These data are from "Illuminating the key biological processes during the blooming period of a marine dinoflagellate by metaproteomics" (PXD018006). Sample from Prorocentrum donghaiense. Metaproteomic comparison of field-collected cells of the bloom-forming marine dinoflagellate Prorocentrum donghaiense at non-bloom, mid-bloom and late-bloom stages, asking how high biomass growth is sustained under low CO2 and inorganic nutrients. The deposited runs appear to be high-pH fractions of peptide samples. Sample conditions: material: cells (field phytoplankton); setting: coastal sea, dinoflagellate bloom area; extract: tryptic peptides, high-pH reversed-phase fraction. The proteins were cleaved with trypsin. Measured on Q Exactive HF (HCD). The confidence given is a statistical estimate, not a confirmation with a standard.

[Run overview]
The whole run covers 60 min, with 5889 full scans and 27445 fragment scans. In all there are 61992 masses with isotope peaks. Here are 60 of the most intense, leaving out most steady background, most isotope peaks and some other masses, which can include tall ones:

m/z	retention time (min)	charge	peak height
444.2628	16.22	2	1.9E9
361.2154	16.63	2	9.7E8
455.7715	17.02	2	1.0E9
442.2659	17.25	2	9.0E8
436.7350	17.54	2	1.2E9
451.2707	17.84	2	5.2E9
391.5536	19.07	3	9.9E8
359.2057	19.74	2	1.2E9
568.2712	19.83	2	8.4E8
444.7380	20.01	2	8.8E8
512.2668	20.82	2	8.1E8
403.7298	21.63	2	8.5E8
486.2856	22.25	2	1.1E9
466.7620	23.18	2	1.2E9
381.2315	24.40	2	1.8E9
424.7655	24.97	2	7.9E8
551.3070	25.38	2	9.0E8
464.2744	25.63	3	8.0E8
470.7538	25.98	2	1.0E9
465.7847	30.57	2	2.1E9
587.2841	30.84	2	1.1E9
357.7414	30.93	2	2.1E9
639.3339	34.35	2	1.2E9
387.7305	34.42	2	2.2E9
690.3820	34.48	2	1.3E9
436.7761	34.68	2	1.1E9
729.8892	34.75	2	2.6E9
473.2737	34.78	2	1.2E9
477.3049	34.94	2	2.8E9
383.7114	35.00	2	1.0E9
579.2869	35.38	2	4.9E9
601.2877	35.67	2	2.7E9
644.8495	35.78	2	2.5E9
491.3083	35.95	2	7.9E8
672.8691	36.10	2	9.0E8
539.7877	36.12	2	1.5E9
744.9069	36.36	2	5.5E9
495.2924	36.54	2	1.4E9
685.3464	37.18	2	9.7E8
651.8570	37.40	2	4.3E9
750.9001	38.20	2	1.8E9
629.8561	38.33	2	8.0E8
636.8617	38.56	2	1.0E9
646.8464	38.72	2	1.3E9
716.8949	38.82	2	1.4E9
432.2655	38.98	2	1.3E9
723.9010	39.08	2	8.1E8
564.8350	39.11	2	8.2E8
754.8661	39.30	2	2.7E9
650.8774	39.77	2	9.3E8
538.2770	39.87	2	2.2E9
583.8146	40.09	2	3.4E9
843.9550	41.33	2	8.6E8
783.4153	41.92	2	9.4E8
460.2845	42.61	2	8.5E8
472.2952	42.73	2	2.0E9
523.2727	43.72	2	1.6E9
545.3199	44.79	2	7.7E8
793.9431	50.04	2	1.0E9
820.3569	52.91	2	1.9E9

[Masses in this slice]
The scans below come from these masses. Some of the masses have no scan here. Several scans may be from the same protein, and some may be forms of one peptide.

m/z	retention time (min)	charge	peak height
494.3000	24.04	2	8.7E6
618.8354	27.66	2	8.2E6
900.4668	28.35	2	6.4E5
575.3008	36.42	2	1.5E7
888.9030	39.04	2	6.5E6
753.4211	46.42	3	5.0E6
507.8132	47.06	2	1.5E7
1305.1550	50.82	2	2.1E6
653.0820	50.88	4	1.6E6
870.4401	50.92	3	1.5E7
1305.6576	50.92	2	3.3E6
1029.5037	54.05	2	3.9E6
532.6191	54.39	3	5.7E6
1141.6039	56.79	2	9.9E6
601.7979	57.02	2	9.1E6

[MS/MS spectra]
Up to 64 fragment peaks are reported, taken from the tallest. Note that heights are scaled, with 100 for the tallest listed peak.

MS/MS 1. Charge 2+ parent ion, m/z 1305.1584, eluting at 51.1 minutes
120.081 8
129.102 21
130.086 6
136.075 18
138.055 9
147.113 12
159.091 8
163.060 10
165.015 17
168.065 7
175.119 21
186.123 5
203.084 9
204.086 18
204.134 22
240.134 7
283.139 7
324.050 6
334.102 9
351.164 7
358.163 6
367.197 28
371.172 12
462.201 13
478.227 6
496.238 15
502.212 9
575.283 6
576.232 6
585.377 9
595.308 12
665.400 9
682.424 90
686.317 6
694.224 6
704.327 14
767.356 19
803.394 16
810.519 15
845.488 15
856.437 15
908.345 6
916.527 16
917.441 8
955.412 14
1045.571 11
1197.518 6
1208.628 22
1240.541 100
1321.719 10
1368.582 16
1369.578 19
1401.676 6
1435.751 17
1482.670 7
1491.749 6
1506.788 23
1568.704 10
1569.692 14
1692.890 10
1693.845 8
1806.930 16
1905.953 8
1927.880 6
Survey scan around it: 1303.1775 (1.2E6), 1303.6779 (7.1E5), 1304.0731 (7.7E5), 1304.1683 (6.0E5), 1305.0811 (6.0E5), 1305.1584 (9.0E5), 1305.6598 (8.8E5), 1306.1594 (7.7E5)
Possible identities:
1) KSMDLEVNWANIYEAYPPTVIR (secure, 99%)
Source protein: ADP,ATP carrier protein (PCOR1329_LOCUS33316, A0ABN9SWN5, Prorocentrum cordatum)
Annotation: 682.424 -> y6; 1506.788 -> y13; 1208.628 -> y10; 175.119 -> y1; 136.075 -> immonium Y; 1435.751 -> y12; 1806.930 -> y15; 916.527 -> y8; 803.394 -> b7; 845.488 -> y7; 704.327 -> b6; 462.201 -> b4; 1045.571 -> y9; 1692.890 -> y14; 1321.719 -> y11; 585.377 -> y5; 665.400 -> y6-NH3; 159.091 -> immonium W; 917.441 -> b8; 1905.953 -> y16; 686.317 -> b6-H2O; 1927.880 -> b16; 575.283 -> b5; 1401.676 -> b12; 358.163 -> int. DLE

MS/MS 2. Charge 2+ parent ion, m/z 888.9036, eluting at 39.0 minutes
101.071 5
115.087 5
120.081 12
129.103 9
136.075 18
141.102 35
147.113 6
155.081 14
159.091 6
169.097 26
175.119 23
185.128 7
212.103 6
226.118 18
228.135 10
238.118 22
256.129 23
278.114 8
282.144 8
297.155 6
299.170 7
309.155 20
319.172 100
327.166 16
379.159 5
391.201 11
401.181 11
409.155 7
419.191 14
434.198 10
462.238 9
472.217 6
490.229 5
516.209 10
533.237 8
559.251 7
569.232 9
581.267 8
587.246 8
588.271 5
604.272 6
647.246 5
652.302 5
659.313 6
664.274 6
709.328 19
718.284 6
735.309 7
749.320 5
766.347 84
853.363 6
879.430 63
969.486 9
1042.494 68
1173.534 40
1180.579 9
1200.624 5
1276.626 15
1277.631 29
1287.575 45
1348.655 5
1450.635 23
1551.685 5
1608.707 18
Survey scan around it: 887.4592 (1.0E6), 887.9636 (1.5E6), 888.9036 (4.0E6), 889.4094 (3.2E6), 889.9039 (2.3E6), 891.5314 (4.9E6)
Possible identities:
1) APGTYNMYLGGAFDGSR (secure, 99%)
Source protein: Flavodoxin-like domain-containing protein (PCOR1329_LOCUS27007, A0ABN9S7V0, Prorocentrum cordatum)
Annotation: 319.172 -> y3; 766.347 -> y8; 1042.494 -> y10; 879.430 -> y9; 1287.575 -> y12; 1173.534 -> y11; 141.102 -> a2; 169.097 -> b2; 256.129 -> int. PGT; 175.119 -> y1; 1450.635 -> y13; 238.118 -> int. PGT-H2O; 309.155 -> b4-H2O; 709.328 -> y7; 1608.707 -> y15; 226.118 -> b3; 136.075 -> immonium Y; 327.166 -> b4; 155.081 -> int. PG; 419.191 -> int. PGTY; 120.081 -> immonium F; 228.135 -> int. LGG; 434.198 -> y4; 587.246 -> b6-NH3; 533.237 -> int. PGTYN; 278.114 -> int. YN; 581.267 -> y5; 299.170 -> a4; 409.155 -> int. YNM; 735.309 -> b7; 664.274 -> int. PGTYNM; 604.272 -> b6; 718.284 -> b7-NH3; 472.217 -> b5-H2O; 379.159 -> int. TYN; 749.320 -> y8-NH3; 490.229 -> b5; 652.302 -> y6; 1551.685 -> y14

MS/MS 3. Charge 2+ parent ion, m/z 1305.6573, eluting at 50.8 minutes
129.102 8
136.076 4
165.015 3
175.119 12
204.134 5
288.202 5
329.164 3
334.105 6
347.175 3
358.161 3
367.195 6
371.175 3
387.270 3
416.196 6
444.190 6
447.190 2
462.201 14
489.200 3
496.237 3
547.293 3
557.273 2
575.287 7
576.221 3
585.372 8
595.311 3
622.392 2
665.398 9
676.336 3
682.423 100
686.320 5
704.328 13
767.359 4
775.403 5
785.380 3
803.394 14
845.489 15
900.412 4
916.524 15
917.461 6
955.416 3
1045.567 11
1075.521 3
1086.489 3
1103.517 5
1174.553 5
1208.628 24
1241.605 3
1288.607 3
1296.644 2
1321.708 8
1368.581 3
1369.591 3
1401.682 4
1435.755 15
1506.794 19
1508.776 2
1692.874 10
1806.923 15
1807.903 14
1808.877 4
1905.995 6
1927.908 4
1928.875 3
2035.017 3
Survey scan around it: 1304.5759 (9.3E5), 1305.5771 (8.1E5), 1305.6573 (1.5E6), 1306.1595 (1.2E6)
Possible identities:
1) KSMDLEVNWANIYEAYPPTVIR with an M+1 precursor (secure, 99%)
Source protein: ADP,ATP carrier protein (PCOR1329_LOCUS33316, A0ABN9SWN5, Prorocentrum cordatum)
Annotation: 682.423 -> y6; 1208.628 -> y10; 1506.794 -> y13; 845.489 -> y7; 1806.923 -> y15; 1435.755 -> y12; 916.524 -> y8; 462.201 -> b4; 803.394 -> b7; 704.328 -> b6; 175.119 -> y1; 1045.567 -> y9; 1692.874 -> y14; 665.398 -> y6-NH3; 585.372 -> y5; 1321.708 -> y11; 575.287 -> b5; 334.105 -> int. SMD; 1905.995 -> y16; 444.190 -> b4-H2O; 1103.517 -> b9; 288.202 -> y2; 686.320 -> b6-H2O; 775.403 -> a7; 1174.553 -> b10; 1401.682 -> b12; 900.412 -> b8-NH3; 136.076 -> immonium Y; 785.380 -> b7-H2O; 347.175 -> b3; 1288.607 -> b11; 2035.017 -> y17; 387.270 -> y3; 358.161 -> int. DLE; 1075.521 -> a9; 547.293 -> a5; 676.336 -> a6; 329.164 -> b3-H2O; 489.200 -> int. MDLE; 1086.489 -> b9-NH3; 557.273 -> b5-H2O; 1296.644 -> precursor-NH3++; 447.190 -> int. SMDL

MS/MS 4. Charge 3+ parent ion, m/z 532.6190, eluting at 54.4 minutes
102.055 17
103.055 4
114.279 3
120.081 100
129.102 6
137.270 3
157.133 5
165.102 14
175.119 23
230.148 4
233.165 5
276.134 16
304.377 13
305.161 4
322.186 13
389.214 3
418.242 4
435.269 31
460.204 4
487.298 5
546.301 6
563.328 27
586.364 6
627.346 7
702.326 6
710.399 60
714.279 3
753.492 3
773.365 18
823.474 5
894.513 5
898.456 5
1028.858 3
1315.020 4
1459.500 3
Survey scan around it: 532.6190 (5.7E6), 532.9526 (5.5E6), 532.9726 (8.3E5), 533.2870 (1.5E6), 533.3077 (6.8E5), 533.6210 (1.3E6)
Possible identities:
1) TKDDIEAIFQLFR (secure, 99%)
Source protein: Peptidase S49 domain-containing protein (PCOR1329_LOCUS81109, A0ABN9Y263, Prorocentrum cordatum)
Annotation: 120.081 -> immonium F; 710.399 -> y5; 435.269 -> y3; 563.328 -> y4; 175.119 -> y1; 773.365 -> b7; 102.055 -> immonium E; 276.134 -> int. FQ; 322.186 -> y2; 702.326 -> b6; 546.301 -> y4-NH3; 823.474 -> y6; 894.513 -> y7; 230.148 -> b2; 460.204 -> b4; 305.161 -> y2-NH3; 418.242 -> y3-NH3; 389.214 -> int. IFQ

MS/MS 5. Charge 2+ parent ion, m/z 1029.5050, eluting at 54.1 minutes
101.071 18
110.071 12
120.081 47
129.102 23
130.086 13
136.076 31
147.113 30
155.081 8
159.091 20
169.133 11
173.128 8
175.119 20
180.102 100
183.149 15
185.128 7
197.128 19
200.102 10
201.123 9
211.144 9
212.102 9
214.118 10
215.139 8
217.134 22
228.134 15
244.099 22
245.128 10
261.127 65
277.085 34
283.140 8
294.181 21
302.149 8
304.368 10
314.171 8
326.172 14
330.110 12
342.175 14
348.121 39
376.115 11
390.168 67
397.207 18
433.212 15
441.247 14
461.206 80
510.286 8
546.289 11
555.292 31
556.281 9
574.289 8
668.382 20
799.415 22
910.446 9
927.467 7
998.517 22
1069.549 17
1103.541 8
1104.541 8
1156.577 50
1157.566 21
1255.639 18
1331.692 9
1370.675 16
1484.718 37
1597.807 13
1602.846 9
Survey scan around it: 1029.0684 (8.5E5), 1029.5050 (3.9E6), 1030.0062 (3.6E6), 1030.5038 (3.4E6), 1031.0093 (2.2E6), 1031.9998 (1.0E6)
Possible identities:
1) IM(+15.99)EAINDVSAAQMLNFFK (secure, 99%)
Source protein: ADP,ATP carrier protein (PCOR1329_LOCUS33316, A0ABN9SWN5, Prorocentrum cordatum)
Annotation: 461.206 -> b4; 390.168 -> b3; 261.127 -> b2; 1156.577 -> y10; 120.081 -> immonium F; 348.121 -> int. M(+15.99)EA; 1484.718 -> y13; 277.085 -> int. M(+15.99)E; 555.292 -> y4; 147.113 -> y1; 129.102 -> y1-H2O; 998.517 -> y8; 799.415 -> y6; 294.181 -> y2; 668.382 -> y5; 197.128 -> b2-CH4SO; 397.207 -> b4-CH4SO; 1255.639 -> y11; 101.071 -> immonium Q; 1069.549 -> y9; 1370.675 -> y12; 228.134 -> int. IN; 433.212 -> a4; 441.247 -> y3; 326.172 -> b3-CH4SO; 130.086 -> y1-NH3; 1597.807 -> y14; 330.110 -> int. M(+15.99)EA-H2O; 200.102 -> int. AQ; 910.446 -> y7-NH3; 556.281 -> b5-H2O; 314.171 -> int. EAI; 574.289 -> b5; 927.467 -> y7; 185.128 -> int. AI

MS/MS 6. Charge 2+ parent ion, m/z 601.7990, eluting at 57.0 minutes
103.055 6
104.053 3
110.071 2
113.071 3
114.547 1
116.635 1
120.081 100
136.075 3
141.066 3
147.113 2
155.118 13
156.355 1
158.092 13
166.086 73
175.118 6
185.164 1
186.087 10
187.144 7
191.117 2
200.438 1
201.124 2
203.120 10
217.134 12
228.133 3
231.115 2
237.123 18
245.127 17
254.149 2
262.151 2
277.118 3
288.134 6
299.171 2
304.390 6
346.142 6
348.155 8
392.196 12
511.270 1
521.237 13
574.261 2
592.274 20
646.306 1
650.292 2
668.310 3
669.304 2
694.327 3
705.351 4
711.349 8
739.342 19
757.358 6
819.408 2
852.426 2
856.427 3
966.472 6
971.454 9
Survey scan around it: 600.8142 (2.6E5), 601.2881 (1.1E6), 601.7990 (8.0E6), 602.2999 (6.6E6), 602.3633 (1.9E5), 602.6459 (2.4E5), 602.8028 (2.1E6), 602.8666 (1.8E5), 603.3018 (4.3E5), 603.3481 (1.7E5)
Possible identities:
1) FPFFEAINAF (secure, 99%)
Source protein: ADP,ATP carrier protein (PCOR1329_LOCUS33316, A0ABN9SWN5, Prorocentrum cordatum)
Annotation: 120.081 -> immonium F; 166.086 -> y1; 592.274 -> int. PFFEA; 739.342 -> b6; 237.123 -> y2; 245.127 -> b2; 158.092 -> int. NA-CO; 521.237 -> int. PFFE; 392.196 -> b3; 217.134 -> a2; 186.087 -> int. NA; 711.349 -> a6; 348.155 -> int. FEA; 966.472 -> b8; 668.310 -> b5; 228.133 -> int. IN; 277.118 -> int. FE; 852.426 -> b7; 299.171 -> int. AIN; 650.292 -> b5-H2O

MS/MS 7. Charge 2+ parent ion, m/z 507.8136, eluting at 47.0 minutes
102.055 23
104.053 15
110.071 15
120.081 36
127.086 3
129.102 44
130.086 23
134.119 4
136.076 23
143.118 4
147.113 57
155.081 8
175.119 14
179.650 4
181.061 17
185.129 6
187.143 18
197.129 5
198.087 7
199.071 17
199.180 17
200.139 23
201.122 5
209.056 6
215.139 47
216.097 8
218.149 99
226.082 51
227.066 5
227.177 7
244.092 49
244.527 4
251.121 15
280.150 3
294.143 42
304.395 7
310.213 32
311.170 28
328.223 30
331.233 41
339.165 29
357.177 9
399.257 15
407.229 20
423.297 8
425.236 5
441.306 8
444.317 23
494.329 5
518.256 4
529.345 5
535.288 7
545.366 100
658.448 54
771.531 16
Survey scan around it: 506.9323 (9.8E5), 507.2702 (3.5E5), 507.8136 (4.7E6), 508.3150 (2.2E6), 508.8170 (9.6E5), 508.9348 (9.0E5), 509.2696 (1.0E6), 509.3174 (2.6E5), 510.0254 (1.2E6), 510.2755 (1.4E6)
Possible identities:
1) ENLLTLIAK (secure, 99%)
Source protein: a variant or close relative of Flavodoxin-like domain-containing protein (PCOR1329_LOCUS27007, A0ABN9S7V0, Prorocentrum cordatum)
Annotation: 545.366 -> y5; 218.149 -> y2; 147.113 -> y1; 658.448 -> y6; 226.082 -> b2-H2O; 244.092 -> b2; 215.139 -> int. LT; 129.102 -> y1-H2O; 331.233 -> y3; 310.213 -> int. LLT-H2O; 328.223 -> int. LLT; 339.165 -> b3-H2O; 444.317 -> y4; 102.055 -> a1; 200.139 -> y2-H2O; 130.086 -> y1-NH3; 187.143 -> int. LT-CO; 199.180 -> int. LL-CO; 771.531 -> y7; 399.257 -> int. TLIA; 357.177 -> b3; 441.306 -> int. LLTL; 216.097 -> a2; 227.177 -> int. LL; 185.129 -> int. IA; 227.066 -> b2-NH3; 197.129 -> int. LT-H2O; 201.122 -> y2-NH3

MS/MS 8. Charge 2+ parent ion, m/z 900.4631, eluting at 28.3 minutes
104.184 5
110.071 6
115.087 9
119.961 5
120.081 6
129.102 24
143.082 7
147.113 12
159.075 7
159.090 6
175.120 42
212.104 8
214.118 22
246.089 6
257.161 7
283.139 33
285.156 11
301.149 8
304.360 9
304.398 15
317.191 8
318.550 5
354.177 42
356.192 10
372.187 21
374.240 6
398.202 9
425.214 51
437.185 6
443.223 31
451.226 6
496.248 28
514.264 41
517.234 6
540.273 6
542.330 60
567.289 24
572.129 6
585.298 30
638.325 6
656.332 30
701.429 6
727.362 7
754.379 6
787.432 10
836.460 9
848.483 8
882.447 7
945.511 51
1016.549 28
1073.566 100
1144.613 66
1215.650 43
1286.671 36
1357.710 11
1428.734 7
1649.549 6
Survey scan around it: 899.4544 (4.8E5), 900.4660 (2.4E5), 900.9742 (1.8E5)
Possible identities:
1) GQVASAAAAE(+14.02)QAPYPRAK (outside chance, 20%)
2) GQVASAAAAEQAPYPR(+14.02)AK (outside chance, 15%)
Source protein: Uncharacterized protein (PCOR1329_LOCUS7873, A0ABN9Q8F0, Prorocentrum cordatum), if the peptide is right
Annotation (top candidate): 1073.566 -> y9; 1144.613 -> y10; 425.214 -> b5-H2O; 1215.650 -> y11; 514.264 -> b6; 1286.671 -> y12; 443.223 -> b5; 656.332 -> b8; 585.298 -> b7; 496.248 -> b6-H2O; 129.102 -> y1-H2O; 567.289 -> b7-H2O; 214.118 -> int. AAA; 147.113 -> y1; 285.156 -> b3; 1357.710 -> y13; 356.192 -> b4; 115.087 -> int. AA-CO; 301.149 -> int. ASAA; 143.082 -> int. AA; 159.075 -> int. AS; 257.161 -> a3; 727.362 -> b9; 638.325 -> b8-H2O

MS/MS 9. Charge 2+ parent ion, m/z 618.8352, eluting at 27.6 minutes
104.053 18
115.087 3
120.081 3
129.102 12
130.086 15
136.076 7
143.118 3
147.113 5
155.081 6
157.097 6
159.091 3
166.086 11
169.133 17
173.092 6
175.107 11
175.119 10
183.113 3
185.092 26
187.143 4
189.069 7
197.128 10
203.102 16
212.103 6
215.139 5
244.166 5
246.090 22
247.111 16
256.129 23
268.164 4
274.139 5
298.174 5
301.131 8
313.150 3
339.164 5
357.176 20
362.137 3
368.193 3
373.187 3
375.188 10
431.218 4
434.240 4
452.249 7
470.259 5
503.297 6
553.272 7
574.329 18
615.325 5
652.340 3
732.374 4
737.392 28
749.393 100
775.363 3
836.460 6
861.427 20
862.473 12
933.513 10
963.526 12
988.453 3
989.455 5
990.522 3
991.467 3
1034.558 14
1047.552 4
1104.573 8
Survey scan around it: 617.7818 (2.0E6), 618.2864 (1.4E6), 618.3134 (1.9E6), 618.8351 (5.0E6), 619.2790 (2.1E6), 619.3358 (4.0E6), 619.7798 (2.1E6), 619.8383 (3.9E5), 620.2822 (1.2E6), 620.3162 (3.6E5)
Possible identities:
1) TTATLPVTNYR (secure, 99%)
Source protein: ADP,ATP carrier protein (PCOR1329_LOCUS33316, A0ABN9SWN5, Prorocentrum cordatum)
Annotation: 749.393 -> y6; 185.092 -> b2-H2O; 256.129 -> b3-H2O; 357.176 -> b4-H2O; 169.133 -> int. PV-CO; 203.102 -> b2; 1034.558 -> y9; 963.526 -> y8; 862.473 -> y7; 175.107 -> a2; 197.128 -> int. PV; 375.188 -> b4; 175.119 -> y1; 136.076 -> immonium Y; 553.272 -> y4; 155.081 -> int. TA-H2O; 173.092 -> int. TA; 470.259 -> b5-H2O; 274.139 -> b3; 298.174 -> int. PVT; 215.139 -> int. TL; 732.374 -> y6-NH3; 187.143 -> int. TL-CO; 652.340 -> y5

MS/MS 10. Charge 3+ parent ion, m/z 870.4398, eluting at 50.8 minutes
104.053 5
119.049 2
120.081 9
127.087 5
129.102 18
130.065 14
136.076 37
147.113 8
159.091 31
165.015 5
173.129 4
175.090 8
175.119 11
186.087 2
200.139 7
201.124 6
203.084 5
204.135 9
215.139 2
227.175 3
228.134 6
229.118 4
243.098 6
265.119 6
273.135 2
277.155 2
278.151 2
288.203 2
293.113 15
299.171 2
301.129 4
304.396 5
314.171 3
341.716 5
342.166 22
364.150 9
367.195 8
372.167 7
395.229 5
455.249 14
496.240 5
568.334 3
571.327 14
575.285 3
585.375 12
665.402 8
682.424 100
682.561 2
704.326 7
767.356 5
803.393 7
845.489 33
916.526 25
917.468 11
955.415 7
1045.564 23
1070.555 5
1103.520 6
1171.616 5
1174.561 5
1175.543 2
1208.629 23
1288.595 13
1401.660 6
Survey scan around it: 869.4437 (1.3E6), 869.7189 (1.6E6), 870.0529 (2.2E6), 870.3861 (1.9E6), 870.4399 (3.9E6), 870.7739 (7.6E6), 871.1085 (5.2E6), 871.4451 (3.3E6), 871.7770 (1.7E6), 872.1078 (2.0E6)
The same neutral mass as scan 1, at another charge and at about the same time. Shared peaks include scan 1's b7, y1, y5, y6, y7, y8, y9 and y10.
Possible identities:
1) KSMDLEVNWANIYEAYPPTVIR (secure, 99%)
Source protein: ADP,ATP carrier protein (PCOR1329_LOCUS33316, A0ABN9SWN5, Prorocentrum cordatum)
Annotation: 682.424 -> y6; 136.076 -> immonium Y; 845.489 -> y7; 159.091 -> immonium W; 916.526 -> y8; 1045.564 -> y9; 1208.629 -> y10; 293.113 -> int. YE; 1288.595 -> b11; 585.375 -> y5; 175.119 -> y1; 364.150 -> int. YEA; 665.402 -> y6-NH3; 200.139 -> int. NI-CO; 803.393 -> b7; 372.167 -> int. NWA; 704.326 -> b6; 1103.520 -> b9; 228.134 -> int. NI; 201.124 -> int. TV; 265.119 -> int. YE-CO; 1174.561 -> b10; 104.053 -> immonium M; 341.716 -> y6++; 395.229 -> int. PPTV; 173.129 -> int. TV-CO; 301.129 -> int. NW; 229.118 -> int. DL; 575.285 -> b5; 273.135 -> int. NW-CO; 277.155 -> int. IY; 186.087 -> int. AN; 288.203 -> y2; 299.171 -> int. ANI

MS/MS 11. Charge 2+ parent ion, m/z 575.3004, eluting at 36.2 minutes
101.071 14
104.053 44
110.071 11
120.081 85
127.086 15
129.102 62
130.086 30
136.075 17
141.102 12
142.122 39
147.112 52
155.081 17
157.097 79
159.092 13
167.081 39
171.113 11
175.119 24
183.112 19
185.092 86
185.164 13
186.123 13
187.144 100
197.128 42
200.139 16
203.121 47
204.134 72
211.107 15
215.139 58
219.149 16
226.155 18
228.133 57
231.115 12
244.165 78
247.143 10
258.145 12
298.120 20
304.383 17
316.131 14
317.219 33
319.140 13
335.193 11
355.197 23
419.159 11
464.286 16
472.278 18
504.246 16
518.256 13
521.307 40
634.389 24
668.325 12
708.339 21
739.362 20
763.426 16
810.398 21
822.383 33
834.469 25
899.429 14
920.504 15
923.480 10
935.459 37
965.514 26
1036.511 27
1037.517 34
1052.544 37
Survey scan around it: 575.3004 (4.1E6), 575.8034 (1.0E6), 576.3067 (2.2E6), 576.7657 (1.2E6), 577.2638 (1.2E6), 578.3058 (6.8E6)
Possible identities:
1) PSMAEIGFIGK (secure, 99%)
Source protein: Flavodoxin-like domain-containing protein (PCOR1329_LOCUS27007, A0ABN9S7V0, Prorocentrum cordatum)
Annotation: 185.092 -> b2; 120.081 -> immonium F; 157.097 -> a2; 204.134 -> y2; 129.102 -> y1-H2O; 147.112 -> y1; 104.053 -> immonium M; 521.307 -> y5; 167.081 -> b2-H2O; 1052.544 -> y10; 317.219 -> y3; 130.086 -> y1-NH3; 965.514 -> y9; 834.469 -> y8; 634.389 -> y6; 298.120 -> b3-H2O; 763.426 -> y7; 464.286 -> y4; 316.131 -> b3; 186.123 -> y2-H2O; 518.256 -> y10-NH3++; 171.113 -> int. IG; 419.159 -> int. SMAE

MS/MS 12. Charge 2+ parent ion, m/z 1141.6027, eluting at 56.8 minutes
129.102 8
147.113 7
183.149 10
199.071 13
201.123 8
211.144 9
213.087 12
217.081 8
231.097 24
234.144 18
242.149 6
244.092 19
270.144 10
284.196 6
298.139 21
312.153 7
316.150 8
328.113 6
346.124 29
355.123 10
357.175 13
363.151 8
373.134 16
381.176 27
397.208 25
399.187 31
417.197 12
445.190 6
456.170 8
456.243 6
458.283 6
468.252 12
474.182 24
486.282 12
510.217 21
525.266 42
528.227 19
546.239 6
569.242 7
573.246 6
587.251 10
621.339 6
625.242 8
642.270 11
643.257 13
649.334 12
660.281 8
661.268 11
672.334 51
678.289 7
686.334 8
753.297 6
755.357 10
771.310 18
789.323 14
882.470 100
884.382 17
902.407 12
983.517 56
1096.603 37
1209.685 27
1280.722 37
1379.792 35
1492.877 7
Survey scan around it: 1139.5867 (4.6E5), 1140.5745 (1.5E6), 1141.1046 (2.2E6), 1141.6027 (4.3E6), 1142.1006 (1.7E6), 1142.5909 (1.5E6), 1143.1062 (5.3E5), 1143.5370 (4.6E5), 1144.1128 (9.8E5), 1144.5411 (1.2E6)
Possible identities:
1) ESVTEDQIVALLTPIFGAYSK with an M+1 precursor (secure, 99%)
Source protein: Flavodoxin-like domain-containing protein (PCOR1329_LOCUS27007, A0ABN9S7V0, Prorocentrum cordatum)
Annotation: 882.470 -> y8; 983.517 -> y9; 672.334 -> y6; 525.266 -> y5; 1096.603 -> y10; 1280.722 -> y12; 1379.792 -> y13; 399.187 -> b4-H2O; 346.124 -> int. TED; 1209.685 -> y11; 397.208 -> y3; 474.182 -> int. TEDQ; 231.097 -> int. TE; 298.139 -> b3-H2O; 528.227 -> b5-H2O; 244.092 -> int. DQ; 234.144 -> y2; 771.310 -> b7-H2O; 373.134 -> int. EDQ; 789.323 -> b7; 357.175 -> int. DQI; 643.257 -> b6-H2O; 199.071 -> b2-H2O; 902.407 -> b8; 417.197 -> b4; 213.087 -> int. TE-H2O; 649.334 -> int. PIFGAY; 661.268 -> b6; 355.123 -> int. EDQ-H2O; 183.149 -> int. PI-CO; 211.144 -> int. PI; 217.081 -> b2; 201.123 -> int. VT; 129.102 -> y1-H2O; 316.150 -> b3; 1492.877 -> y14; 147.113 -> y1; 328.113 -> int. TED-H2O; 284.196 -> int. IVA; 546.239 -> b5; 445.190 -> int. VTED; 242.149 -> int. QI; 456.243 -> int. DQIV

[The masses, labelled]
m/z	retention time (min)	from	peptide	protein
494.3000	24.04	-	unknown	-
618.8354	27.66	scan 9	TTATLPVTNYR	ADP,ATP carrier protein (A0ABN9SWN5)
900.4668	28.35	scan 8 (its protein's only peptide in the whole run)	GQVASAAAAE(+14.02)QAPYPRAK (only a guess)	Uncharacterized protein (A0ABN9Q8F0), if the peptide is right (rests on one peptide)
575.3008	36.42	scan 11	PSMAEIGFIGK	Flavodoxin-like domain-containing protein (A0ABN9S7V0)
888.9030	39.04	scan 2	APGTYNMYLGGAFDGSR	Flavodoxin-like domain-containing protein (A0ABN9S7V0)
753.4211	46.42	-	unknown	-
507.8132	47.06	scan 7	ENLLTLIAK	a variant or close relative of Flavodoxin-like domain-containing protein (A0ABN9S7V0)
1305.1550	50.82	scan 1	KSMDLEVNWANIYEAYPPTVIR	ADP,ATP carrier protein (A0ABN9SWN5)
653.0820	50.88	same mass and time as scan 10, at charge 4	KSMDLEVNWANIYEAYPPTVIR	ADP,ATP carrier protein (A0ABN9SWN5)
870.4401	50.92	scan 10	KSMDLEVNWANIYEAYPPTVIR	ADP,ATP carrier protein (A0ABN9SWN5)
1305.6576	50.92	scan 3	KSMDLEVNWANIYEAYPPTVIR with an M+1 precursor	ADP,ATP carrier protein (A0ABN9SWN5)
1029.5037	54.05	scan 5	IM(+15.99)EAINDVSAAQMLNFFK	ADP,ATP carrier protein (A0ABN9SWN5)
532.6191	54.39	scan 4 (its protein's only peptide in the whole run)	TKDDIEAIFQLFR	Peptidase S49 domain-containing protein (A0ABN9Y263) (rests on one peptide)
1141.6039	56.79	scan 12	ESVTEDQIVALLTPIFGAYSK with an M+1 precursor	Flavodoxin-like domain-containing protein (A0ABN9S7V0)
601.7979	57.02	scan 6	FPFFEAINAF	ADP,ATP carrier protein (A0ABN9SWN5)

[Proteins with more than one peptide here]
- Scans 1, 3, 5, 6, 9 and 10: 4 peptides of ADP,ATP carrier protein (PCOR1329_LOCUS33316, A0ABN9SWN5, Prorocentrum cordatum). These scans cover residues 98-115, 125-134, 154-164 and 167-188 of its 298 residues.
- Scans 2, 7, 11 and 12: 4 peptides of Flavodoxin-like domain-containing protein (PCOR1329_LOCUS27007, A0ABN9S7V0, Prorocentrum cordatum) or of its close relatives.